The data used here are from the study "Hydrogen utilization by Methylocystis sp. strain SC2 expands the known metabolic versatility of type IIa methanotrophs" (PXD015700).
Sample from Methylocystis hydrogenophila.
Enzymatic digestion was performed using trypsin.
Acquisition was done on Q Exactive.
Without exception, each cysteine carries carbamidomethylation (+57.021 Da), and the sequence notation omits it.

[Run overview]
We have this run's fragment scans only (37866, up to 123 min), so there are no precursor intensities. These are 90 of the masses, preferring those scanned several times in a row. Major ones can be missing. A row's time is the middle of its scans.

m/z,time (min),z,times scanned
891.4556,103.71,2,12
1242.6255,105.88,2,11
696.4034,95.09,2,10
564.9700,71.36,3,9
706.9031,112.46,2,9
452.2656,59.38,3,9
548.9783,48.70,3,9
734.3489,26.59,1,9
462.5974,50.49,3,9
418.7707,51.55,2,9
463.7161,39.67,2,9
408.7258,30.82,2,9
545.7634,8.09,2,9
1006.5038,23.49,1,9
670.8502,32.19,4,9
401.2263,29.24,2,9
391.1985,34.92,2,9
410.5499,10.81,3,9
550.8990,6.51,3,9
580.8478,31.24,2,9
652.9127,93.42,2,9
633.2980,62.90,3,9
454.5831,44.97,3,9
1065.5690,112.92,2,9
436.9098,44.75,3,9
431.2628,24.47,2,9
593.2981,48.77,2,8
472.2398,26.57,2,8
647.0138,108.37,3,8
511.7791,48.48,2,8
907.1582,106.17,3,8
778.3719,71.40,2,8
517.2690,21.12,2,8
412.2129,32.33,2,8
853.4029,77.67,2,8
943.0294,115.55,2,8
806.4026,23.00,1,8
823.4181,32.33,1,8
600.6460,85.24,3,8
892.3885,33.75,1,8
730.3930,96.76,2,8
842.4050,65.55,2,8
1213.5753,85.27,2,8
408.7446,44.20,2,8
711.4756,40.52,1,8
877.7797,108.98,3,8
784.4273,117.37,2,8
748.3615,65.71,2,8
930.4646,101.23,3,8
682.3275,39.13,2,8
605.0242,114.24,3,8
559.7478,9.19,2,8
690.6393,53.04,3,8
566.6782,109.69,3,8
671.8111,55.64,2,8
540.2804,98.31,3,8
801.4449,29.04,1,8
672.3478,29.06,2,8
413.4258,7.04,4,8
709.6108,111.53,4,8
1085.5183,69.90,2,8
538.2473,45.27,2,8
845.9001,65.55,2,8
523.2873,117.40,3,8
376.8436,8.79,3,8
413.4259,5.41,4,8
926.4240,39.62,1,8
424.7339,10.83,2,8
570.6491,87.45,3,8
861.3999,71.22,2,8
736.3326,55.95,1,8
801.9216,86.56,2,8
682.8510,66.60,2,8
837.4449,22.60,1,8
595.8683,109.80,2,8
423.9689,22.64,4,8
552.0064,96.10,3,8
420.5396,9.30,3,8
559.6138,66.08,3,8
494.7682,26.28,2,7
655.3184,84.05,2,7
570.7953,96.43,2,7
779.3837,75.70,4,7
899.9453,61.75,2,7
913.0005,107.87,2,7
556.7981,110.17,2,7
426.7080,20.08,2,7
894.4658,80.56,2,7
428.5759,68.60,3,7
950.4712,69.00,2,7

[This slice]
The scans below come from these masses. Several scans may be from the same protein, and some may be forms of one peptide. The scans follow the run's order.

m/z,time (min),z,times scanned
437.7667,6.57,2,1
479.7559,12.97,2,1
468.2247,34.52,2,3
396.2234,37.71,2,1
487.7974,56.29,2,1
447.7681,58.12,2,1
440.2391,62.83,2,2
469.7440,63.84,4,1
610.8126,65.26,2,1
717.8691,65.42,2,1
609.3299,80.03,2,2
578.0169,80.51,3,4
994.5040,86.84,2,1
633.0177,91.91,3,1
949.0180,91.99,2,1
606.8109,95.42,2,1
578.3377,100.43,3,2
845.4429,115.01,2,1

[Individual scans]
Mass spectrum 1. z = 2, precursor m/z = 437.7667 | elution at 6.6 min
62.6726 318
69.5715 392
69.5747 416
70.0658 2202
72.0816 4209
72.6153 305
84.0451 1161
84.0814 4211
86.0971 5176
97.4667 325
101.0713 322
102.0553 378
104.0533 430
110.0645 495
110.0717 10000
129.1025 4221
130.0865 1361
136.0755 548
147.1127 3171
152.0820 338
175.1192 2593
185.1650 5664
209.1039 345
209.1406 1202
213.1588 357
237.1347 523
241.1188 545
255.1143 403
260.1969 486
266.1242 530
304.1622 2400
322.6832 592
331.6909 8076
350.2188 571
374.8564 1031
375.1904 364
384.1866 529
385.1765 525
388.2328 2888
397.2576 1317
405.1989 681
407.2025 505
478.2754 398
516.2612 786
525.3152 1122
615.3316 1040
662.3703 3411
Best hit: VIHQHIK - firm, 99%
Source protein: ATP-dependent Clp protease ATP-binding subunit ClpA (clpA, A0ABX6EH39, Methylocystis rosea)
Labelled peaks:
62.6726 318 "none"
69.5715 392 "none"
69.5747 416 "none"
70.0658 2202 "none"
72.0816 4209 "imm V"
72.6153 305 "none"
84.0451 1161 "imm Q-NH3"
84.0814 4211 "imm K-NH3"
86.0971 5176 "imm L/I"
97.4667 325 "none"
101.0713 322 "imm Q"
102.0553 378 "none"
104.0533 430 "none"
110.0645 495 "none"
110.0717 10000 "imm H"
129.1025 4221 "y1-H2O"
130.0865 1361 "y1-NH3"
136.0755 548 "none"
147.1127 3171 "y1"
152.0820 338 "none"
175.1192 2593 "none"
185.1650 5664 "a2"
209.1039 345 "none"
209.1406 1202 "none"
213.1588 357 "b2"
237.1347 523 "none"
241.1188 545 "none"
255.1143 403 "none"
260.1969 486 "y2"
266.1242 530 "internal HQ"
304.1622 2400 "none"
322.6832 592 "none"
331.6909 8076 "y5²⁺"
350.2188 571 "b3"
374.8564 1031 "none"
375.1904 364 "none"
384.1866 529 "none"
385.1765 525 "none"
388.2328 2888 "y6²⁺"
397.2576 1317 "y3"
405.1989 681 "none"
407.2025 505 "none"
478.2754 398 "b4"
516.2612 786 "none"
525.3152 1122 "y4"
615.3316 1040 "b5"
662.3703 3411 "y5"

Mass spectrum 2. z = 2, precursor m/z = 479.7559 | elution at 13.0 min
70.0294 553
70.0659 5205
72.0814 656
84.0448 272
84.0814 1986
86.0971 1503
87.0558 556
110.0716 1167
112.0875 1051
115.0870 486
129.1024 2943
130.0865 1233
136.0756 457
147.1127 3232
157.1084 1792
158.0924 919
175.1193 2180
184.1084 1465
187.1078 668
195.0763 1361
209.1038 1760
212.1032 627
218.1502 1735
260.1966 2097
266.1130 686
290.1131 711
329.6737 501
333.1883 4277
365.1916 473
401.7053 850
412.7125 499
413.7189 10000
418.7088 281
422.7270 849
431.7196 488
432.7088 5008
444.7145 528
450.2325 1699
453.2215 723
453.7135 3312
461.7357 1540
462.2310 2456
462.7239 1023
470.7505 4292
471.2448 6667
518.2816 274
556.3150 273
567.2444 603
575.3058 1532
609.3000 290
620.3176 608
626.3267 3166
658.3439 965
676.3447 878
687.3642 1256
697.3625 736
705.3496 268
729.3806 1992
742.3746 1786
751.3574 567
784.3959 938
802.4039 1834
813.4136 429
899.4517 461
Best hit: RPGLSDASR - firm, 98%
Source protein: ATP-dependent Clp protease ATP-binding subunit ClpA (clpA, A0ABX6EH39, Methylocystis rosea)
Labelled peaks:
70.0294 553 "none"
70.0659 5205 "imm P"
72.0814 656 "none"
84.0448 272 "none"
84.0814 1986 "none"
86.0971 1503 "imm L/I"
87.0558 556 "none"
110.0716 1167 "none"
112.0875 1051 "imm R-NH3"
115.0870 486 "none"
129.1024 2943 "none"
130.0865 1233 "none"
136.0756 457 "none"
147.1127 3232 "none"
157.1084 1792 "y1-H2O"
158.0924 919 "y1-NH3"
175.1193 2180 "y1"
184.1084 1465 "none"
187.1078 668 "none"
195.0763 1361 "none"
209.1038 1760 "none"
212.1032 627 "none"
218.1502 1735 "none"
260.1966 2097 "none"
266.1130 686 "none"
290.1131 711 "none"
329.6737 501 "none"
333.1883 4277 "y3"
365.1916 473 "none"
401.7053 850 "y8²⁺"
412.7125 499 "none"
413.7189 10000 "none"
418.7088 281 "none"
422.7270 849 "none"
431.7196 488 "none"
432.7088 5008 "none"
444.7145 528 "none"
450.2325 1699 "none"
453.2215 723 "none"
453.7135 3312 "none"
461.7357 1540 "none"
462.2310 2456 "none"
462.7239 1023 "none"
470.7505 4292 "prec-H2O²⁺"
471.2448 6667 "prec-NH3²⁺"
518.2816 274 "none"
556.3150 273 "none"
567.2444 603 "none"
575.3058 1532 "none"
609.3000 290 "b6-NH3"
620.3176 608 "none"
626.3267 3166 "b6"
658.3439 965 "none"
676.3447 878 "none"
687.3642 1256 "none"
697.3625 736 "b7"
705.3496 268 "y7"
729.3806 1992 "none"
742.3746 1786 "none"
751.3574 567 "none"
784.3959 938 "b8"
802.4039 1834 "y8"
813.4136 429 "none"
899.4517 461 "none"

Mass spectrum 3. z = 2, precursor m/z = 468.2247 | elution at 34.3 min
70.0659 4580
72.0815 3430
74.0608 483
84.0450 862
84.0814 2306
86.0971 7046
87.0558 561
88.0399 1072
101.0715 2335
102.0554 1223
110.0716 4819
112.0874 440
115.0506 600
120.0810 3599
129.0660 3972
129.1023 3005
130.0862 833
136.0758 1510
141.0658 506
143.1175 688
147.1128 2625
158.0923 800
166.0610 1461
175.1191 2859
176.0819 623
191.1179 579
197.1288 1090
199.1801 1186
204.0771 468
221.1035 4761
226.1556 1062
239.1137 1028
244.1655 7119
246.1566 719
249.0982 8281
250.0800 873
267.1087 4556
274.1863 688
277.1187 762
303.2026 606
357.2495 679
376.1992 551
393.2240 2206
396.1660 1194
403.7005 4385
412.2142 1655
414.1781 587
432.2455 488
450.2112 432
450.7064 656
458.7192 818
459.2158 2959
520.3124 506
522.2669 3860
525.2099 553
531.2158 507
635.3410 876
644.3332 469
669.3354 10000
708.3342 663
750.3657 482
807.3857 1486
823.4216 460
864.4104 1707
Best hit: EHFEFAR - good, 90%
Source protein: Sugar kinase (F7D13_01285, A0ABX6EFX5, Methylocystis rosea)
Labelled peaks:
70.0659 4580 "none"
72.0815 3430 "none"
74.0608 483 "none"
84.0450 862 "imm E-H2O"
84.0814 2306 "none"
86.0971 7046 "none"
87.0558 561 "none"
88.0399 1072 "none"
101.0715 2335 "none"
102.0554 1223 "a1"
110.0716 4819 "imm H"
112.0874 440 "imm R-NH3"
115.0506 600 "none"
120.0810 3599 "imm F"
129.0660 3972 "none"
129.1023 3005 "none"
130.0862 833 "none"
136.0758 1510 "none"
141.0658 506 "none"
143.1175 688 "none"
147.1128 2625 "none"
158.0923 800 "y1-NH3"
166.0610 1461 "none"
175.1191 2859 "y1"
176.0819 623 "none"
191.1179 579 "none"
197.1288 1090 "none"
199.1801 1186 "none"
204.0771 468 "none"
221.1035 4761 "none"
226.1556 1062 "none"
239.1137 1028 "a2"
244.1655 7119 "none"
246.1566 719 "y2"
249.0982 8281 "b2-H2O"
250.0800 873 "none"
267.1087 4556 "b2"
274.1863 688 "none"
277.1187 762 "internal FE"
303.2026 606 "none"
357.2495 679 "none"
376.1992 551 "y3-NH3"
393.2240 2206 "y3"
396.1660 1194 "b3-H2O"
403.7005 4385 "y6²⁺"
412.2142 1655 "none"
414.1781 587 "b3"
432.2455 488 "none"
450.2112 432 "none"
450.7064 656 "none"
458.7192 818 "none"
459.2158 2959 "prec-H2O²⁺"
520.3124 506 "none"
522.2669 3860 "y4"
525.2099 553 "b4-H2O"
531.2158 507 "none"
635.3410 876 "none"
644.3332 469 "none"
669.3354 10000 "y5"
708.3342 663 "none"
750.3657 482 "none"
807.3857 1486 "none"
823.4216 460 "none"
864.4104 1707 "none"

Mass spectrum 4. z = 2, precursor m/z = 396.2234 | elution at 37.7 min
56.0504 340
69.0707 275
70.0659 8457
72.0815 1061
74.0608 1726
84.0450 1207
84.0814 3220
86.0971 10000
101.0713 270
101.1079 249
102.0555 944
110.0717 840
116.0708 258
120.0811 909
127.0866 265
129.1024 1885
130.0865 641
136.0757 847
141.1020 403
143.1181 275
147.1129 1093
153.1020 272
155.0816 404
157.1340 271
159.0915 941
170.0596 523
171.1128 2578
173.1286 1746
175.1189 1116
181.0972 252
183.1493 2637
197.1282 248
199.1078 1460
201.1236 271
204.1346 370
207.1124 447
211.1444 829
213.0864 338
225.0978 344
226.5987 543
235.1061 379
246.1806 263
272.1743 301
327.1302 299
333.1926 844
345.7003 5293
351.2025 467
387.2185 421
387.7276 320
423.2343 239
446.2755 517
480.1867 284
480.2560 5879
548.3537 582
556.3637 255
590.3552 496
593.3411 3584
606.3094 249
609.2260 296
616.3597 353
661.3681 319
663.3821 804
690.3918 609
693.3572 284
Best hit: TPIGFTR - firm, 99%
Source protein: ATP-dependent Clp protease ATP-binding subunit ClpA (clpA, A0ABX6EH39, Methylocystis rosea)
Labelled peaks:
56.0504 340 "none"
69.0707 275 "none"
70.0659 8457 "imm P"
72.0815 1061 "none"
74.0608 1726 "a1"
84.0450 1207 "none"
84.0814 3220 "none"
86.0971 10000 "imm L/I"
101.0713 270 "none"
101.1079 249 "none"
102.0555 944 "none"
110.0717 840 "none"
116.0708 258 "none"
120.0811 909 "imm F"
127.0866 265 "none"
129.1024 1885 "none"
130.0865 641 "none"
136.0757 847 "none"
141.1020 403 "none"
143.1181 275 "none"
147.1129 1093 "none"
153.1020 272 "none"
155.0816 404 "none"
157.1340 271 "none"
159.0915 941 "none"
170.0596 523 "none"
171.1128 2578 "a2"
173.1286 1746 "none"
175.1189 1116 "y1"
181.0972 252 "b2-H2O"
183.1493 2637 "internal PI-CO"
197.1282 248 "none"
199.1078 1460 "b2"
201.1236 271 "none"
204.1346 370 "none"
207.1124 447 "none"
211.1444 829 "internal PI"
213.0864 338 "none"
225.0978 344 "none"
226.5987 543 "none"
235.1061 379 "none"
246.1806 263 "none"
272.1743 301 "none"
327.1302 299 "none"
333.1926 844 "none"
345.7003 5293 "y6²⁺"
351.2025 467 "b4-H2O"
387.2185 421 "prec-H2O²⁺"
387.7276 320 "none"
423.2343 239 "y3"
446.2755 517 "none"
480.1867 284 "none"
480.2560 5879 "y4"
548.3537 582 "none"
556.3637 255 "none"
590.3552 496 "none"
593.3411 3584 "y5"
606.3094 249 "none"
609.2260 296 "none"
616.3597 353 "none"
661.3681 319 "none"
663.3821 804 "none"
690.3918 609 "y6"
693.3572 284 "none"

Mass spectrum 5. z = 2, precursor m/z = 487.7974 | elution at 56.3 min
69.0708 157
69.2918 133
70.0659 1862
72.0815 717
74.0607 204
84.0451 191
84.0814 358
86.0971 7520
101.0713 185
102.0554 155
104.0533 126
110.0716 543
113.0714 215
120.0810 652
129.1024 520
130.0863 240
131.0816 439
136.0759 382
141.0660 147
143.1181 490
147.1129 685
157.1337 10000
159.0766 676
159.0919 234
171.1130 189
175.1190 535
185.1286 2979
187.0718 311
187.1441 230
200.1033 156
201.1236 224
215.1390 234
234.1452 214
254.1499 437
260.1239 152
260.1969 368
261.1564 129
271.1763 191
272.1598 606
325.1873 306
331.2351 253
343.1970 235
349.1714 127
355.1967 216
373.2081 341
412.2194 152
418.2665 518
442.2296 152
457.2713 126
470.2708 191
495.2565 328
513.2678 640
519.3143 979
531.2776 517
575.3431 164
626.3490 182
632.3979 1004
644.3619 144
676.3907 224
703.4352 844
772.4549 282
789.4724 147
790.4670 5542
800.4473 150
Best hit: AISALTSAIK - firm, 99%
Source protein: ATP-dependent Clp protease ATP-binding subunit ClpA (clpA, A0ABX6EH39, Methylocystis rosea)
Labelled peaks:
69.0708 157 "none"
69.2918 133 "none"
70.0659 1862 "none"
72.0815 717 "none"
74.0607 204 "imm T"
84.0451 191 "none"
84.0814 358 "imm K-NH3"
86.0971 7520 "imm L/I"
101.0713 185 "none"
102.0554 155 "none"
104.0533 126 "none"
110.0716 543 "none"
113.0714 215 "none"
120.0810 652 "none"
129.1024 520 "y1-H2O"
130.0863 240 "y1-NH3"
131.0816 439 "internal SA-CO"
136.0759 382 "none"
141.0660 147 "internal SA-H2O"
143.1181 490 "none"
147.1129 685 "y1"
157.1337 10000 "a2"
159.0766 676 "internal SA"
159.0919 234 "none"
171.1130 189 "none"
175.1190 535 "none"
185.1286 2979 "b2"
187.0718 311 "none"
187.1441 230 "internal LT-CO"
200.1033 156 "none"
201.1236 224 "internal IS"
215.1390 234 "internal LT"
234.1452 214 "none"
254.1499 437 "b3-H2O"
260.1239 152 "internal TSA"
260.1969 368 "y2"
261.1564 129 "none"
271.1763 191 "none"
272.1598 606 "b3"
325.1873 306 "b4-H2O"
331.2351 253 "y3"
343.1970 235 "b4"
349.1714 127 "none"
355.1967 216 "none"
373.2081 341 "internal SALT"
412.2194 152 "none"
418.2665 518 "y4"
442.2296 152 "none"
457.2713 126 "none"
470.2708 191 "none"
495.2565 328 "none"
513.2678 640 "none"
519.3143 979 "y5"
531.2776 517 "none"
575.3431 164 "none"
626.3490 182 "b7-H2O"
632.3979 1004 "y6"
644.3619 144 "b7"
676.3907 224 "none"
703.4352 844 "y7"
772.4549 282 "y8-H2O"
789.4724 147 "none"
790.4670 5542 "y8"
800.4473 150 "none"
Probable second peptide in the scan: GELTLLDSK/2 at m/z 488.27, with 187.07 b2 | 234.15 y2 | 349.17 y3 | 575.34 y5 | 676.39 y6 | 789.47 y7

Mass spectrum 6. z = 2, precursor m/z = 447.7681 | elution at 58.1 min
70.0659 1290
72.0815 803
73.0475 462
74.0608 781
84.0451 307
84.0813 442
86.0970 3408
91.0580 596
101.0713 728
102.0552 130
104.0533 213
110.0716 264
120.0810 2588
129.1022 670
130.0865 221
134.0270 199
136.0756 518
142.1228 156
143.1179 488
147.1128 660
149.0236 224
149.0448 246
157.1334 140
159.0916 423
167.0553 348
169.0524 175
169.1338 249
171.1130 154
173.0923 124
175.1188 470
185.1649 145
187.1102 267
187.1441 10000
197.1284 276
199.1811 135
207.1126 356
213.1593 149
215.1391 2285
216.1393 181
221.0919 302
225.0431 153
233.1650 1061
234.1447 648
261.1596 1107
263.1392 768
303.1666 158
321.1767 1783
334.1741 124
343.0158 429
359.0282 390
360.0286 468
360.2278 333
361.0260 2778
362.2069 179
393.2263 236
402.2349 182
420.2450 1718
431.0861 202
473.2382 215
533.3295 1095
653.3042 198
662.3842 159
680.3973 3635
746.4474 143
Best hit: TLFIVSSK - firm, 99%
Source protein: a variant or close relative of Glucose-6-phosphate isomerase (pgi, A0ABX6ED79, Methylocystis rosea)
Labelled peaks:
70.0659 1290 "none"
72.0815 803 "imm V"
73.0475 462 "none"
74.0608 781 "a1"
84.0451 307 "none"
84.0813 442 "imm K-NH3"
86.0970 3408 "imm L/I"
91.0580 596 "none"
101.0713 728 "none"
102.0552 130 "none"
104.0533 213 "none"
110.0716 264 "none"
120.0810 2588 "imm F"
129.1022 670 "y1-H2O"
130.0865 221 "y1-NH3"
134.0270 199 "none"
136.0756 518 "none"
142.1228 156 "none"
143.1179 488 "none"
147.1128 660 "y1"
149.0236 224 "none"
149.0448 246 "none"
157.1334 140 "none"
159.0916 423 "none"
167.0553 348 "none"
169.0524 175 "none"
169.1338 249 "none"
171.1130 154 "none"
173.0923 124 "none"
175.1188 470 "none"
185.1649 145 "internal IV-CO"
187.1102 267 "none"
187.1441 10000 "a2"
197.1284 276 "b2-H2O"
199.1811 135 "none"
207.1126 356 "none"
213.1593 149 "internal IV"
215.1391 2285 "b2"
216.1393 181 "none"
221.0919 302 "none"
225.0431 153 "none"
233.1650 1061 "internal LF-CO"
234.1447 648 "y2"
261.1596 1107 "internal LF"
263.1392 768 "none"
303.1666 158 "y3-H2O"
321.1767 1783 "y3"
334.1741 124 "none"
343.0158 429 "none"
359.0282 390 "none"
360.0286 468 "none"
360.2278 333 "internal FIV"
361.0260 2778 "none"
362.2069 179 "b3"
393.2263 236 "none"
402.2349 182 "y4-H2O"
420.2450 1718 "y4"
431.0861 202 "none"
473.2382 215 "none"
533.3295 1095 "y5"
653.3042 198 "none"
662.3842 159 "y6-H2O"
680.3973 3635 "y6"
746.4474 143 "none"

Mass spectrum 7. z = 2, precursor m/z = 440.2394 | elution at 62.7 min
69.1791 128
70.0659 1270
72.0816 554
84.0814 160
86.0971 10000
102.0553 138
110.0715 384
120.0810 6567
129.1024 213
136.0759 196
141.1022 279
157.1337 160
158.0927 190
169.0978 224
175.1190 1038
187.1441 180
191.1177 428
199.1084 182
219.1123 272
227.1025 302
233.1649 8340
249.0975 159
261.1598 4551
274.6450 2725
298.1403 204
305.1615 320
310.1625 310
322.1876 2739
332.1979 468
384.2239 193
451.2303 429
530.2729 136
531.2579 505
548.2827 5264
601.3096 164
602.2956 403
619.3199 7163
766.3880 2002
Best hit: LFAPEFR - firm, 99%
Source protein: ATP-dependent Clp protease ATP-binding subunit ClpA (clpA, A0ABX6EH39, Methylocystis rosea)
Labelled peaks:
69.1791 128 "none"
70.0659 1270 "imm P"
72.0816 554 "none"
84.0814 160 "none"
86.0971 10000 "imm L/I"
102.0553 138 "imm E"
110.0715 384 "none"
120.0810 6567 "imm F"
129.1024 213 "none"
136.0759 196 "none"
141.1022 279 "internal AP-CO"
157.1337 160 "none"
158.0927 190 "y1-NH3"
169.0978 224 "internal AP"
175.1190 1038 "y1"
187.1441 180 "none"
191.1177 428 "internal FA-CO"
199.1084 182 "internal PE-CO"
219.1123 272 "internal FA"
227.1025 302 "internal PE"
233.1649 8340 "a2"
249.0975 159 "none"
261.1598 4551 "b2"
274.6450 2725 "y4²⁺"
298.1403 204 "internal APE"
305.1615 320 "y2-NH3"
310.1625 310 "y5²⁺"
322.1876 2739 "y2"
332.1979 468 "b3"
384.2239 193 "none"
451.2303 429 "y3"
530.2729 136 "y4-H2O"
531.2579 505 "y4-NH3"
548.2827 5264 "y4"
601.3096 164 "y5-H2O"
602.2956 403 "y5-NH3"
619.3199 7163 "y5"
766.3880 2002 "y6"

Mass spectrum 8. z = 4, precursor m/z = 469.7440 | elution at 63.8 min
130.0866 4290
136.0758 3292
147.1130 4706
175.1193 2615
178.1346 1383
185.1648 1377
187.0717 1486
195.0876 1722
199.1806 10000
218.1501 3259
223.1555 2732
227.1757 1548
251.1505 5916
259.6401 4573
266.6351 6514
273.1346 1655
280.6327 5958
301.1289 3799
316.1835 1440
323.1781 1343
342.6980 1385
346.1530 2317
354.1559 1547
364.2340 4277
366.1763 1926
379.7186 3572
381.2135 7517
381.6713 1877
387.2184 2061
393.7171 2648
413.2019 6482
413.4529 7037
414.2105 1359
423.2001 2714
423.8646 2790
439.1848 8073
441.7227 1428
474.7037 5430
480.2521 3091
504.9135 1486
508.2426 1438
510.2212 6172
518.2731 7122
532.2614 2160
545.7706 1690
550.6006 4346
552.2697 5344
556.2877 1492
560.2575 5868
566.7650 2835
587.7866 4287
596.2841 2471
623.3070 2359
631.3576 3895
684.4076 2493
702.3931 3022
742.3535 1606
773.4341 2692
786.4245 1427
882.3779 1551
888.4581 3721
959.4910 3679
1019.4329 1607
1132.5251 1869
Best hit: LLHLDGHMADAALHYAK - tentative, 50%; or LLHIDGHMADAALHYAK - tentative, 50%
Source protein: Sugar kinase (F7D13_01285, A0ABX6EFX5, Methylocystis rosea)
Labelled peaks, assuming the first:
130.0866 4290 "y1-NH3"
136.0758 3292 "imm Y"
147.1130 4706 "y1"
175.1193 2615 "none"
178.1346 1383 "none"
185.1648 1377 "none"
187.0717 1486 "internal AD"
195.0876 1722 "internal GH"
199.1806 10000 "a2"
218.1501 3259 "y2"
223.1555 2732 "internal LH-CO"
227.1757 1548 "b2"
251.1505 5916 "internal LH"
259.6401 4573 "y4²⁺"
266.6351 6514 "none"
273.1346 1655 "internal HY-CO"
280.6327 5958 "none"
301.1289 3799 "internal HY"
316.1835 1440 "y5²⁺"
323.1781 1343 "none"
342.6980 1385 "none"
346.1530 2317 "none"
354.1559 1547 "none"
364.2340 4277 "b3"
366.1763 1926 "internal HLD"
379.7186 3572 "none"
381.2135 7517 "y3"
381.6713 1877 "none"
387.2184 2061 "y7²⁺"
393.7171 2648 "b7²⁺"
413.2019 6482 "y15⁴⁺"
413.4529 7037 "y15⁴⁺+i"
414.2105 1359 "none"
423.2001 2714 "internal HLDG"
423.8646 2790 "none"
439.1848 8073 "none"
441.7227 1428 "none"
474.7037 5430 "none"
480.2521 3091 "y9²⁺"
504.9135 1486 "y14³⁺"
508.2426 1438 "none"
510.2212 6172 "none"
518.2731 7122 "y4"
532.2614 2160 "none"
545.7706 1690 "y10²⁺"
550.6006 4346 "y15³⁺"
552.2697 5344 "b10²⁺"
556.2877 1492 "none"
560.2575 5868 "none"
566.7650 2835 "none"
587.7866 4287 "b11²⁺"
596.2841 2471 "none"
623.3070 2359 "b12²⁺"
631.3576 3895 "y5"
684.4076 2493 "none"
702.3931 3022 "y6"
742.3535 1606 "none"
773.4341 2692 "y7"
786.4245 1427 "b7"
882.3779 1551 "none"
888.4581 3721 "y8"
959.4910 3679 "y9"
1019.4329 1607 "none"
1132.5251 1869 "none"

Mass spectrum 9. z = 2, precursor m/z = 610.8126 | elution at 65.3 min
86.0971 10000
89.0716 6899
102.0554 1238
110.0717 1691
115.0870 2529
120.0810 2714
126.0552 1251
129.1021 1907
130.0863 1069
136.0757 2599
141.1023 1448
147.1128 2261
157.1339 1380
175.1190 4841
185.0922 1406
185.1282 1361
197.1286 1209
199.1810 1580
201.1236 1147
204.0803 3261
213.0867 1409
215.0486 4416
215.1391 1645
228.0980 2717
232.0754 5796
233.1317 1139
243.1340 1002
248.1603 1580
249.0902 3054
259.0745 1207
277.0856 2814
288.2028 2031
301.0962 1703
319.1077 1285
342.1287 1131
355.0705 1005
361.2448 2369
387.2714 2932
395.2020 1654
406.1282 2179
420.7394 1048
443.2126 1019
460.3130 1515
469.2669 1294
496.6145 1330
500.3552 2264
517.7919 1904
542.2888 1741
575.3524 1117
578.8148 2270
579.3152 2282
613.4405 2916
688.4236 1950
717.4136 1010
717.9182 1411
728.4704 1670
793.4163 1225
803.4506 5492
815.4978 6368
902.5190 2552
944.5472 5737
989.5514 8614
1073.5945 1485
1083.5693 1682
Best hit: ACSVDLDVLTK - firm, 99%
Source protein: ATP-dependent Clp protease ATP-binding subunit ClpA (clpA, A0ABX6EH39, Methylocystis rosea)
Labelled peaks:
86.0971 10000 "imm L/I"
89.0716 6899 "none"
102.0554 1238 "none"
110.0717 1691 "none"
115.0870 2529 "none"
120.0810 2714 "none"
126.0552 1251 "none"
129.1021 1907 "y1-H2O"
130.0863 1069 "y1-NH3"
136.0757 2599 "none"
141.1023 1448 "none"
147.1128 2261 "y1"
157.1339 1380 "none"
175.1190 4841 "none"
185.0922 1406 "none"
185.1282 1361 "none"
197.1286 1209 "none"
199.1810 1580 "none"
201.1236 1147 "none"
204.0803 3261 "a2"
213.0867 1409 "none"
215.0486 4416 "none"
215.1391 1645 "none"
228.0980 2717 "none"
232.0754 5796 "b2"
233.1317 1139 "none"
243.1340 1002 "none"
248.1603 1580 "y2"
249.0902 3054 "none"
259.0745 1207 "none"
277.0856 2814 "none"
288.2028 2031 "none"
301.0962 1703 "b3-H2O"
319.1077 1285 "b3"
342.1287 1131 "none"
355.0705 1005 "none"
361.2448 2369 "y3"
387.2714 2932 "none"
395.2020 1654 "none"
406.1282 2179 "none"
420.7394 1048 "none"
443.2126 1019 "internal VDLD"
460.3130 1515 "y4"
469.2669 1294 "none"
496.6145 1330 "none"
500.3552 2264 "none"
517.7919 1904 "none"
542.2888 1741 "none"
575.3524 1117 "none"
578.8148 2270 "none"
579.3152 2282 "none"
613.4405 2916 "none"
688.4236 1950 "y6"
717.4136 1010 "none"
717.9182 1411 "none"
728.4704 1670 "none"
793.4163 1225 "none"
803.4506 5492 "y7"
815.4978 6368 "none"
902.5190 2552 "y8"
944.5472 5737 "none"
989.5514 8614 "y9"
1073.5945 1485 "none"
1083.5693 1682 "none"

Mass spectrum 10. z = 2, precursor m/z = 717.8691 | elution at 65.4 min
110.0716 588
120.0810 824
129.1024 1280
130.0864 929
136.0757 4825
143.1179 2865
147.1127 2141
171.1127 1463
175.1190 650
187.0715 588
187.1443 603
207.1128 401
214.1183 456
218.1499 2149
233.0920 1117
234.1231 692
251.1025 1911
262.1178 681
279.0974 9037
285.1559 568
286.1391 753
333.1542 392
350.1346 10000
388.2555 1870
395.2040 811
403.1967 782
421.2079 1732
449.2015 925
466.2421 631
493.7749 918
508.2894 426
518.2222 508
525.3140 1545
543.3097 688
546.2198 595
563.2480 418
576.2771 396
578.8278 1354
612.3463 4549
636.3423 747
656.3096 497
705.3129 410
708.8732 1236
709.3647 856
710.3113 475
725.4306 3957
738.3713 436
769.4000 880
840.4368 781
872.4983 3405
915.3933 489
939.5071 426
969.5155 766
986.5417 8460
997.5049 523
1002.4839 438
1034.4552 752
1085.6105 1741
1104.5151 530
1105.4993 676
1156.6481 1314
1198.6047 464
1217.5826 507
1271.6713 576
Best hit: YDAVNFISHGIAK - firm, 99%
Source protein: ATP-dependent Clp protease ATP-binding subunit ClpA (clpA, A0ABX6EH39, Methylocystis rosea)
Labelled peaks:
110.0716 588 "imm H"
120.0810 824 "imm F"
129.1024 1280 "y1-H2O"
130.0864 929 "y1-NH3"
136.0757 4825 "imm Y"
143.1179 2865 "internal AV-CO"
147.1127 2141 "y1"
171.1127 1463 "internal AV"
175.1190 650 "none"
187.0715 588 "internal DA"
187.1443 603 "none"
207.1128 401 "none"
214.1183 456 "internal VN"
218.1499 2149 "y2"
233.0920 1117 "none"
234.1231 692 "internal NF-CO"
251.1025 1911 "a2"
262.1178 681 "internal NF"
279.0974 9037 "b2"
285.1559 568 "internal AVN"
286.1391 753 "internal DAV"
333.1542 392 "none"
350.1346 10000 "b3"
388.2555 1870 "y4"
395.2040 811 "internal ISHG"
403.1967 782 "none"
421.2079 1732 "a4"
449.2015 925 "b4"
466.2421 631 "none"
493.7749 918 "y9²⁺"
508.2894 426 "y5-NH3"
518.2222 508 "none"
525.3140 1545 "y5"
543.3097 688 "y10²⁺"
546.2198 595 "b5-NH3"
563.2480 418 "b5"
576.2771 396 "none"
578.8278 1354 "y11²⁺"
612.3463 4549 "y6"
636.3423 747 "y12²⁺"
656.3096 497 "none"
705.3129 410 "none"
708.8732 1236 "prec-H2O²⁺"
709.3647 856 "prec-NH3²⁺"
710.3113 475 "b6"
725.4306 3957 "y7"
738.3713 436 "none"
769.4000 880 "none"
840.4368 781 "none"
872.4983 3405 "y8"
915.3933 489 "none"
939.5071 426 "none"
969.5155 766 "y9-NH3"
986.5417 8460 "y9"
997.5049 523 "none"
1002.4839 438 "none"
1034.4552 752 "none"
1085.6105 1741 "y10"
1104.5151 530 "b10"
1105.4993 676 "none"
1156.6481 1314 "y11"
1198.6047 464 "none"
1217.5826 507 "none"
1271.6713 576 "y12"

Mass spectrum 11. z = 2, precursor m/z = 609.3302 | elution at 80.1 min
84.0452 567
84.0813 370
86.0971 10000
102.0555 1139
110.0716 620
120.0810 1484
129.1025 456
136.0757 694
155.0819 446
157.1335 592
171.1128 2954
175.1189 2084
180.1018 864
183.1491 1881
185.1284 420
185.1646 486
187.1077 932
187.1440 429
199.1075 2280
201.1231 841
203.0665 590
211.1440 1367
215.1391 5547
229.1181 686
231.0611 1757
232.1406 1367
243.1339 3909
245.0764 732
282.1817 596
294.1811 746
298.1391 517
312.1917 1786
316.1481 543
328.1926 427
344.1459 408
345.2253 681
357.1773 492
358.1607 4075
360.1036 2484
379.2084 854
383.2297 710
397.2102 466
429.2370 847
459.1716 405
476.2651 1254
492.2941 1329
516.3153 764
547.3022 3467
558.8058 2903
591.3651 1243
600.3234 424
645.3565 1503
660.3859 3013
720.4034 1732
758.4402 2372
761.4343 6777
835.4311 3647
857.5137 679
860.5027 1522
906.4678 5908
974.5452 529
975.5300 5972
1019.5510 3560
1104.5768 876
Best hit: TPLADEVLFGR - firm, 99%
Source protein: ATP-dependent Clp protease ATP-binding subunit ClpA (clpA, A0ABX6EH39, Methylocystis rosea)
Labelled peaks:
84.0452 567 "imm E-H2O"
84.0813 370 "none"
86.0971 10000 "imm L/I"
102.0555 1139 "imm E"
110.0716 620 "none"
120.0810 1484 "imm F"
129.1025 456 "none"
136.0757 694 "none"
155.0819 446 "none"
157.1335 592 "internal LA-CO"
171.1128 2954 "a2"
175.1189 2084 "y1"
180.1018 864 "none"
183.1491 1881 "internal PL-CO"
185.1284 420 "internal LA"
185.1646 486 "none"
187.1077 932 "none"
187.1440 429 "none"
199.1075 2280 "b2"
201.1231 841 "internal EV-CO"
203.0665 590 "none"
211.1440 1367 "internal PL"
215.1391 5547 "none"
229.1181 686 "internal EV"
231.0611 1757 "none"
232.1406 1367 "y2"
243.1339 3909 "none"
245.0764 732 "internal DE"
282.1817 596 "internal PLA"
294.1811 746 "b3-H2O"
298.1391 517 "none"
312.1917 1786 "b3"
316.1481 543 "none"
328.1926 427 "none"
344.1459 408 "internal DEV"
345.2253 681 "none"
357.1773 492 "none"
358.1607 4075 "none"
360.1036 2484 "none"
379.2084 854 "y3"
383.2297 710 "b4"
397.2102 466 "internal PLAD"
429.2370 847 "none"
459.1716 405 "none"
476.2651 1254 "none"
492.2941 1329 "y4"
516.3153 764 "none"
547.3022 3467 "none"
558.8058 2903 "y10²⁺"
591.3651 1243 "y5"
600.3234 424 "prec-H2O²⁺"
645.3565 1503 "none"
660.3859 3013 "none"
720.4034 1732 "y6"
758.4402 2372 "none"
761.4343 6777 "none"
835.4311 3647 "y7"
857.5137 679 "none"
860.5027 1522 "none"
906.4678 5908 "y8"
974.5452 529 "none"
975.5300 5972 "none"
1019.5510 3560 "y9"
1104.5768 876 "none"

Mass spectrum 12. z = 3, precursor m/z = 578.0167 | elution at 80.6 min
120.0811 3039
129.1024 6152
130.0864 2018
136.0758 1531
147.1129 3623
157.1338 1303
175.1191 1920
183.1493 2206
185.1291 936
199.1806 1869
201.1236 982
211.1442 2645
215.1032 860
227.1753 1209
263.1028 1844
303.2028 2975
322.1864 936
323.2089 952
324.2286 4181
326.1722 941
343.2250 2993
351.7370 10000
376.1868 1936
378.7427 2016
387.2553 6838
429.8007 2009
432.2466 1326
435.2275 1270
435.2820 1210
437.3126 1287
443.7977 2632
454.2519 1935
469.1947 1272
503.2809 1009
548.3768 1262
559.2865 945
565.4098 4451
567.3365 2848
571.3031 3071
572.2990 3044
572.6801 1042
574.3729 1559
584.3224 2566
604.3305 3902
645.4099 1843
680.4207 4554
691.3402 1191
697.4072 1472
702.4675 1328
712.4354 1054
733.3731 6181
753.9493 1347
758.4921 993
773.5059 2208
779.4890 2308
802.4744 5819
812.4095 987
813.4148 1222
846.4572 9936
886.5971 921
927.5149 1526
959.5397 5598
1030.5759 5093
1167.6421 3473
Best hit: unknown
Seems to contain ions of: FDLVLLAAHR/2 at m/z 577.84, with 175.12 y1 | 263.10 b2 | 376.19 b3 | 454.25 y4 | 567.34 y5 | 680.42 y6 | 779.49 y7

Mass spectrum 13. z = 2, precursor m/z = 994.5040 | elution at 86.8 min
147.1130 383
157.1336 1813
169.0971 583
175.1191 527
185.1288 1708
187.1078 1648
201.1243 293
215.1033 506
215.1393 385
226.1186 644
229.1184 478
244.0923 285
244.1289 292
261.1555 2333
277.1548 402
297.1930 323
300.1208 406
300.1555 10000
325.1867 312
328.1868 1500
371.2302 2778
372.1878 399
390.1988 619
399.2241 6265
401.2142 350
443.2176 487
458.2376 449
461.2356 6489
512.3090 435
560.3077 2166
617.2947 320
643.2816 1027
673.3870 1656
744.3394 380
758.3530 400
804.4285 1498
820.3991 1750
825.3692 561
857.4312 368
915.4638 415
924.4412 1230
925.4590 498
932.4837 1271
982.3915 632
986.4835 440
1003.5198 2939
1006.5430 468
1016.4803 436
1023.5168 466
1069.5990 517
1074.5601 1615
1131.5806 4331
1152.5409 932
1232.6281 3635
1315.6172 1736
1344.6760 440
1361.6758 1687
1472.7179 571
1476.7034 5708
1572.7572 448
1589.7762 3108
Best hit: AIDVIDETGAAQMLVAENK - firm, 99%
Source protein: ATP-dependent Clp protease ATP-binding subunit ClpA (clpA, A0ABX6EH39, Methylocystis rosea)
Labelled peaks:
147.1130 383 "y1"
157.1336 1813 "a2"
169.0971 583 "none"
175.1191 527 "none"
185.1288 1708 "b2"
187.1078 1648 "internal DV-CO"
201.1243 293 "internal ID-CO"
215.1033 506 "internal DV"
215.1393 385 "none"
226.1186 644 "none"
229.1184 478 "internal ID"
244.0923 285 "internal EN"
244.1289 292 "y2-NH3"
261.1555 2333 "y2"
277.1548 402 "none"
297.1930 323 "none"
300.1208 406 "none"
300.1555 10000 "b3"
325.1867 312 "none"
328.1868 1500 "internal IDV"
371.2302 2778 "a4"
372.1878 399 "y3-H2O"
390.1988 619 "y3"
399.2241 6265 "b4"
401.2142 350 "none"
443.2176 487 "none"
458.2376 449 "none"
461.2356 6489 "y4"
512.3090 435 "b5"
560.3077 2166 "y5"
617.2947 320 "none"
643.2816 1027 "none"
673.3870 1656 "y6"
744.3394 380 "none"
758.3530 400 "none"
804.4285 1498 "y7"
820.3991 1750 "none"
825.3692 561 "none"
857.4312 368 "b8"
915.4638 415 "y8-NH3"
924.4412 1230 "none"
925.4590 498 "none"
932.4837 1271 "y8"
982.3915 632 "none"
986.4835 440 "none"
1003.5198 2939 "y9"
1006.5430 468 "none"
1016.4803 436 "none"
1023.5168 466 "none"
1069.5990 517 "none"
1074.5601 1615 "y10"
1131.5806 4331 "y11"
1152.5409 932 "none"
1232.6281 3635 "y12"
1315.6172 1736 "b13"
1344.6760 440 "none"
1361.6758 1687 "y13"
1472.7179 571 "none"
1476.7034 5708 "y14"
1572.7572 448 "y15-NH3"
1589.7762 3108 "y15"

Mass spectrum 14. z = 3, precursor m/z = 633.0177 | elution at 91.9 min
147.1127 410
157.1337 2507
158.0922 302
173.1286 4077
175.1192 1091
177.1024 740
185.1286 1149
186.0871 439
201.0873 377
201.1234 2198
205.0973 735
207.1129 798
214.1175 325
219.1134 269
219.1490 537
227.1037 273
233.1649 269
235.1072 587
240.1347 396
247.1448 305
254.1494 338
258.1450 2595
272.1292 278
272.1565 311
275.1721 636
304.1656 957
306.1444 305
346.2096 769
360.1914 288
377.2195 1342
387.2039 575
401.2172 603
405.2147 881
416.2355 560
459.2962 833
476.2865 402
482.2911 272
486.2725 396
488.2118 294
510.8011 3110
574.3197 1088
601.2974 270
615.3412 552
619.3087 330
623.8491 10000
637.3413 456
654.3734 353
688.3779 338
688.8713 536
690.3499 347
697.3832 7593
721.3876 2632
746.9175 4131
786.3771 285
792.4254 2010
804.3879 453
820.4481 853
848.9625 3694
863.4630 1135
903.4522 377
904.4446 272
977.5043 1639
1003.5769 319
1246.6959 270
Best hit: SLGFVFPEGPVLPRPER - firm, 99%
Source protein: ATP-dependent Clp protease ATP-binding subunit ClpA (clpA, A0ABX6EH39, Methylocystis rosea)
Labelled peaks:
147.1127 410 "none"
157.1337 2507 "none"
158.0922 302 "y1-NH3"
173.1286 4077 "a2"
175.1192 1091 "y1"
177.1024 740 "internal GF-CO"
185.1286 1149 "none"
186.0871 439 "none"
201.0873 377 "none"
201.1234 2198 "b2"
205.0973 735 "internal GF"
207.1129 798 "none"
214.1175 325 "none"
219.1134 269 "none"
219.1490 537 "internal FV-CO"
227.1037 273 "internal PE"
233.1649 269 "none"
235.1072 587 "none"
240.1347 396 "b3-H2O"
247.1448 305 "internal FV"
254.1494 338 "internal GPV"
258.1450 2595 "b3"
272.1292 278 "none"
272.1565 311 "none"
275.1721 636 "none"
304.1656 957 "y2"
306.1444 305 "none"
346.2096 769 "none"
360.1914 288 "none"
377.2195 1342 "a4"
387.2039 575 "b4-H2O"
401.2172 603 "y3"
405.2147 881 "b4"
416.2355 560 "none"
459.2962 833 "none"
476.2865 402 "none"
482.2911 272 "y8²⁺"
486.2725 396 "b5-H2O"
488.2118 294 "none"
510.8011 3110 "y9²⁺"
574.3197 1088 "none"
601.2974 270 "none"
615.3412 552 "y11-NH3²⁺"
619.3087 330 "none"
623.8491 10000 "y11²⁺"
637.3413 456 "y5-NH3"
654.3734 353 "y5"
688.3779 338 "y12-H2O²⁺"
688.8713 536 "y12-NH3²⁺"
690.3499 347 "none"
697.3832 7593 "y12²⁺"
721.3876 2632 "none"
746.9175 4131 "y13²⁺"
786.3771 285 "none"
792.4254 2010 "none"
804.3879 453 "none"
820.4481 853 "y14²⁺"
848.9625 3694 "y15²⁺"
863.4630 1135 "none"
903.4522 377 "none"
904.4446 272 "none"
977.5043 1639 "none"
1003.5769 319 "y9-NH3"
1246.6959 270 "y11"

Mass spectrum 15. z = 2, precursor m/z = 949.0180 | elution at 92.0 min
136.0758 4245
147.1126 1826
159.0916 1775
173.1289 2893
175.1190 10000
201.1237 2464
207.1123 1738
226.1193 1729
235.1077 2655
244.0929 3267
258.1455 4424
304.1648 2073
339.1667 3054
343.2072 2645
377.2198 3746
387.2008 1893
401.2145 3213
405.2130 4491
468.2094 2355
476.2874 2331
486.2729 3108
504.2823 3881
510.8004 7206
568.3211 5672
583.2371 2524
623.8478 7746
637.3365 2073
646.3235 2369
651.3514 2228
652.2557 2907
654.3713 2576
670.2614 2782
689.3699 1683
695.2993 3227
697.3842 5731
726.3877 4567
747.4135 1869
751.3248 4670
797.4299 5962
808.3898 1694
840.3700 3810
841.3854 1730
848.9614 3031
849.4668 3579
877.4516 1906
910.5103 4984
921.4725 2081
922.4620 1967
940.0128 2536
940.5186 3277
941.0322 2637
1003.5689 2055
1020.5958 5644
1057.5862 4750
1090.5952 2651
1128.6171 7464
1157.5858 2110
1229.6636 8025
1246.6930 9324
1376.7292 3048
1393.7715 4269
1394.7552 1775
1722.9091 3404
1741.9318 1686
Same neutral mass as scan 14, at another charge and at about the same time. The peaks in common include that scan's y2, y3, y5, y9²⁺, y11, y11²⁺, y12²⁺ and y15²⁺.
Best hit: SLGFVFPEGPVLPRPER - firm, 99%
Source protein: ATP-dependent Clp protease ATP-binding subunit ClpA (clpA, A0ABX6EH39, Methylocystis rosea)
Labelled peaks:
136.0758 4245 "none"
147.1126 1826 "none"
159.0916 1775 "none"
173.1289 2893 "a2"
175.1190 10000 "y1"
201.1237 2464 "b2"
207.1123 1738 "none"
226.1193 1729 "none"
235.1077 2655 "none"
244.0929 3267 "none"
258.1455 4424 "b3"
304.1648 2073 "y2"
339.1667 3054 "none"
343.2072 2645 "none"
377.2198 3746 "a4"
387.2008 1893 "b4-H2O"
401.2145 3213 "y3"
405.2130 4491 "b4"
468.2094 2355 "none"
476.2874 2331 "a5"
486.2729 3108 "b5-H2O"
504.2823 3881 "b5"
510.8004 7206 "y9²⁺"
568.3211 5672 "none"
583.2371 2524 "none"
623.8478 7746 "y11²⁺"
637.3365 2073 "y5-NH3"
646.3235 2369 "none"
651.3514 2228 "b6"
652.2557 2907 "none"
654.3713 2576 "y5"
670.2614 2782 "none"
689.3699 1683 "none"
695.2993 3227 "none"
697.3842 5731 "y12²⁺"
726.3877 4567 "none"
747.4135 1869 "none"
751.3248 4670 "none"
797.4299 5962 "none"
808.3898 1694 "none"
840.3700 3810 "none"
841.3854 1730 "none"
848.9614 3031 "y15²⁺"
849.4668 3579 "y15²⁺+i"
877.4516 1906 "b8"
910.5103 4984 "none"
921.4725 2081 "none"
922.4620 1967 "none"
940.0128 2536 "prec-H2O²⁺"
940.5186 3277 "prec-NH3²⁺"
941.0322 2637 "none"
1003.5689 2055 "y9-NH3"
1020.5958 5644 "y9"
1057.5862 4750 "none"
1090.5952 2651 "none"
1128.6171 7464 "none"
1157.5858 2110 "none"
1229.6636 8025 "y11-NH3"
1246.6930 9324 "y11"
1376.7292 3048 "y12-NH3"
1393.7715 4269 "y12"
1394.7552 1775 "none"
1722.9091 3404 "b16"
1741.9318 1686 "none"

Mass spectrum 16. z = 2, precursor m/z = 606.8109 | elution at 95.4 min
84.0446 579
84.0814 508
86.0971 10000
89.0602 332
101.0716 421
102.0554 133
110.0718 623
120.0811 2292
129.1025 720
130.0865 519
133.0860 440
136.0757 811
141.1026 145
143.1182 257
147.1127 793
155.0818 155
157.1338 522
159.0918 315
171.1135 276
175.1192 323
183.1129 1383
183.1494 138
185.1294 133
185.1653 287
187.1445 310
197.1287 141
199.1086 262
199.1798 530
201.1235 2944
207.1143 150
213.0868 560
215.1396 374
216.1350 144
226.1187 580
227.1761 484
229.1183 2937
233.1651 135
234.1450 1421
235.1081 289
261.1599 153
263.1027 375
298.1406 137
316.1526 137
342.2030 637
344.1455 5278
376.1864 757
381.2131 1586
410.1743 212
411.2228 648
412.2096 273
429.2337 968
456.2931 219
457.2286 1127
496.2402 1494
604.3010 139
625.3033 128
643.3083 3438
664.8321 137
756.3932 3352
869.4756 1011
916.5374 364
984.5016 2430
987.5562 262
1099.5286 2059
Best hit: LDDLLFDFSK - firm, 99%
Source protein: Glucose-6-phosphate isomerase (pgi, A0ABX6ED79, Methylocystis rosea)
Labelled peaks:
84.0446 579 "none"
84.0814 508 "imm K-NH3"
86.0971 10000 "imm L/I"
89.0602 332 "none"
101.0716 421 "none"
102.0554 133 "none"
110.0718 623 "none"
120.0811 2292 "imm F"
129.1025 720 "y1-H2O"
130.0865 519 "y1-NH3"
133.0860 440 "none"
136.0757 811 "none"
141.1026 145 "none"
143.1182 257 "none"
147.1127 793 "y1"
155.0818 155 "none"
157.1338 522 "none"
159.0918 315 "none"
171.1135 276 "none"
175.1192 323 "none"
183.1129 1383 "none"
183.1494 138 "none"
185.1294 133 "none"
185.1653 287 "none"
187.1445 310 "none"
197.1287 141 "none"
199.1086 262 "none"
199.1798 530 "internal LL-CO"
201.1235 2944 "a2"
207.1143 150 "internal FS-CO"
213.0868 560 "none"
215.1396 374 "none"
216.1350 144 "y2-H2O"
226.1187 580 "none"
227.1761 484 "internal LL"
229.1183 2937 "b2"
233.1651 135 "internal LF-CO"
234.1450 1421 "y2"
235.1081 289 "internal FS"
261.1599 153 "internal LF"
263.1027 375 "internal FD"
298.1406 137 "none"
316.1526 137 "a3"
342.2030 637 "internal DLL"
344.1455 5278 "b3"
376.1864 757 "internal LFD"
381.2131 1586 "y3"
410.1743 212 "internal FDF"
411.2228 648 "none"
412.2096 273 "none"
429.2337 968 "a4"
456.2931 219 "none"
457.2286 1127 "b4"
496.2402 1494 "y4"
604.3010 139 "none"
625.3033 128 "y5-H2O"
643.3083 3438 "y5"
664.8321 137 "none"
756.3932 3352 "y6"
869.4756 1011 "y7"
916.5374 364 "none"
984.5016 2430 "y8"
987.5562 262 "none"
1099.5286 2059 "y9"

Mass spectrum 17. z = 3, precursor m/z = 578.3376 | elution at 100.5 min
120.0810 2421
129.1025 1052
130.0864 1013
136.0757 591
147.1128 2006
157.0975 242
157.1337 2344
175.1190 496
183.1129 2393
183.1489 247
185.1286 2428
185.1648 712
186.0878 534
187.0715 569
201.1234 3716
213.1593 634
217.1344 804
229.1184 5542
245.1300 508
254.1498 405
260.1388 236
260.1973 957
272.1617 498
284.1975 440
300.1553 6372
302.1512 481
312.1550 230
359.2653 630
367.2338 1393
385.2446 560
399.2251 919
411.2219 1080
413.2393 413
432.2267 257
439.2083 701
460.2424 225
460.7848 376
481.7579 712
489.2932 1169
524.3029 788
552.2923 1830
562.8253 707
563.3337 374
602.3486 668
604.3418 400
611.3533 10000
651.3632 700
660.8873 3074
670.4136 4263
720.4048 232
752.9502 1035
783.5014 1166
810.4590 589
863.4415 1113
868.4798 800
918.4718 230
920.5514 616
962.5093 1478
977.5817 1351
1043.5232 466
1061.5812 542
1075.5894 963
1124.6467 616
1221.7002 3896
Best hit: LDAIVPFGHLPVDVIK - firm, 99%
Source protein: ATP-dependent Clp protease ATP-binding subunit ClpA (clpA, A0ABX6EH39, Methylocystis rosea)
Labelled peaks:
120.0810 2421 "imm F"
129.1025 1052 "y1-H2O"
130.0864 1013 "y1-NH3"
136.0757 591 "none"
147.1128 2006 "y1"
157.0975 242 "none"
157.1337 2344 "internal AI-CO"
175.1190 496 "none"
183.1129 2393 "none"
183.1489 247 "none"
185.1286 2428 "internal AI"
185.1648 712 "internal IV-CO"
186.0878 534 "none"
187.0715 569 "internal DA"
201.1234 3716 "a2"
213.1593 634 "internal IV"
217.1344 804 "internal PF-CO"
229.1184 5542 "b2"
245.1300 508 "internal PF"
254.1498 405 "none"
260.1388 236 "none"
260.1973 957 "y2"
272.1617 498 "a3"
284.1975 440 "internal AIV"
300.1553 6372 "b3"
302.1512 481 "internal PFG"
312.1550 230 "internal PVD"
359.2653 630 "y3"
367.2338 1393 "none"
385.2446 560 "a4"
399.2251 919 "internal DAIV"
411.2219 1080 "internal PVDV"
413.2393 413 "b4"
432.2267 257 "none"
439.2083 701 "internal PFGH"
460.2424 225 "none"
460.7848 376 "y8²⁺"
481.7579 712 "none"
489.2932 1169 "y9²⁺"
524.3029 788 "none"
552.2923 1830 "internal PFGHL"
562.8253 707 "y10²⁺"
563.3337 374 "none"
602.3486 668 "y11-H2O²⁺"
604.3418 400 "none"
611.3533 10000 "y11²⁺"
651.3632 700 "none"
660.8873 3074 "y12²⁺"
670.4136 4263 "y6"
720.4048 232 "none"
752.9502 1035 "y14²⁺"
783.5014 1166 "y7"
810.4590 589 "y15²⁺"
863.4415 1113 "none"
868.4798 800 "none"
918.4718 230 "none"
920.5514 616 "y8"
962.5093 1478 "none"
977.5817 1351 "y9"
1043.5232 466 "none"
1061.5812 542 "none"
1075.5894 963 "none"
1124.6467 616 "y10"
1221.7002 3896 "y11"

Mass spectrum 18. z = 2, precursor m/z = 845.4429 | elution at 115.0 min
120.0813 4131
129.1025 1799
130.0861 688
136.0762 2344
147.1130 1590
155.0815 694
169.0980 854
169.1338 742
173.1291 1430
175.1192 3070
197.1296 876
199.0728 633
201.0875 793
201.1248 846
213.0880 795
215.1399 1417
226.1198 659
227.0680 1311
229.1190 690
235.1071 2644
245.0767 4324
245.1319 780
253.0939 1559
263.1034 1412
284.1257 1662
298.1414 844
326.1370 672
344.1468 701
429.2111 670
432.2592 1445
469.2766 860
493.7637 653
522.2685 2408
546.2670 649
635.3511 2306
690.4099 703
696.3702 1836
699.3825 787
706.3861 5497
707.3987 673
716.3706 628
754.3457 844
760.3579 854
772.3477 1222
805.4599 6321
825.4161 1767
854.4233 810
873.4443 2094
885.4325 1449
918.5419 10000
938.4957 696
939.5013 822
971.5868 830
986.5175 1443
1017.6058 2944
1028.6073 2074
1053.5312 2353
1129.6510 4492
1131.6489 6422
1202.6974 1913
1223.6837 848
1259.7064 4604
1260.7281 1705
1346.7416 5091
Best hit: EDVSGANVLVALFAER - firm, 99%
Source protein: ATP-dependent Clp protease ATP-binding subunit ClpA (clpA, A0ABX6EH39, Methylocystis rosea)
Labelled peaks:
120.0813 4131 "imm F"
129.1025 1799 "none"
130.0861 688 "none"
136.0762 2344 "none"
147.1130 1590 "none"
155.0815 694 "none"
169.0980 854 "none"
169.1338 742 "none"
173.1291 1430 "none"
175.1192 3070 "y1"
197.1296 876 "none"
199.0728 633 "none"
201.0875 793 "internal AE"
201.1248 846 "none"
213.0880 795 "none"
215.1399 1417 "none"
226.1198 659 "none"
227.0680 1311 "b2-H2O"
229.1190 690 "none"
235.1071 2644 "none"
245.0767 4324 "b2"
245.1319 780 "none"
253.0939 1559 "none"
263.1034 1412 "none"
284.1257 1662 "none"
298.1414 844 "none"
326.1370 672 "b3-H2O"
344.1468 701 "b3"
429.2111 670 "none"
432.2592 1445 "none"
469.2766 860 "none"
493.7637 653 "none"
522.2685 2408 "y4"
546.2670 649 "none"
635.3511 2306 "y5"
690.4099 703 "none"
696.3702 1836 "none"
699.3825 787 "none"
706.3861 5497 "y6"
707.3987 673 "none"
716.3706 628 "none"
754.3457 844 "b8-H2O"
760.3579 854 "none"
772.3477 1222 "b8"
805.4599 6321 "y7"
825.4161 1767 "none"
854.4233 810 "none"
873.4443 2094 "none"
885.4325 1449 "b9"
918.5419 10000 "y8"
938.4957 696 "none"
939.5013 822 "none"
971.5868 830 "none"
986.5175 1443 "none"
1017.6058 2944 "y9"
1028.6073 2074 "none"
1053.5312 2353 "none"
1129.6510 4492 "none"
1131.6489 6422 "y10"
1202.6974 1913 "y11"
1223.6837 848 "none"
1259.7064 4604 "y12"
1260.7281 1705 "none"
1346.7416 5091 "y13"

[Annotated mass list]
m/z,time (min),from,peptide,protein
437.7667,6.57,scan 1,VIHQHIK,clpA
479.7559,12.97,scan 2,RPGLSDASR,clpA
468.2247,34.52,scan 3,EHFEFAR,Sugar kinase (A0ABX6EFX5)
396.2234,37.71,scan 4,TPIGFTR,clpA
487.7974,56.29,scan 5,AISALTSAIK,clpA
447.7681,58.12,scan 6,TLFIVSSK,a variant or close relative of pgi
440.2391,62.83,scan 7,LFAPEFR,clpA
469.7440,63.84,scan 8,LLHLDGHMADAALHYAK (I or L uncertain),Sugar kinase (A0ABX6EFX5)
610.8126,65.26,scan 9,ACSVDLDVLTK,clpA
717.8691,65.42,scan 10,YDAVNFISHGIAK,clpA
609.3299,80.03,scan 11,TPLADEVLFGR,clpA
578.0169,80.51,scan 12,unassigned,-
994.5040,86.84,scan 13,AIDVIDETGAAQMLVAENK,clpA
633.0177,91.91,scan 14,SLGFVFPEGPVLPRPER,clpA
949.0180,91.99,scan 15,SLGFVFPEGPVLPRPER,clpA
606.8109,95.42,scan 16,LDDLLFDFSK,pgi
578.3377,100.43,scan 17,LDAIVPFGHLPVDVIK,clpA
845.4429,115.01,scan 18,EDVSGANVLVALFAER,clpA

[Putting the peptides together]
- Scans 1, 2, 4, 5, 7, 9, 10, 11, 13, 14, 15, 17 and 18: 12 peptides of ATP-dependent Clp protease ATP-binding subunit ClpA (clpA, A0ABX6EH39, Methylocystis rosea). These scans cover residues 48-58, 102-117, 133-154, 412-430, 480-489, 629-635, 649-655, 658-673, 721-738 and 758-774 of its 812 residues.
- Scans 3 and 8: 2 peptides of Sugar kinase (F7D13_01285, A0ABX6EFX5, Methylocystis rosea). These scans cover residues 124-140 and 258-264 of its 302 residues.
- Scans 6 and 16: 2 peptides of Glucose-6-phosphate isomerase (pgi, A0ABX6ED79, Methylocystis rosea) or of its close relatives.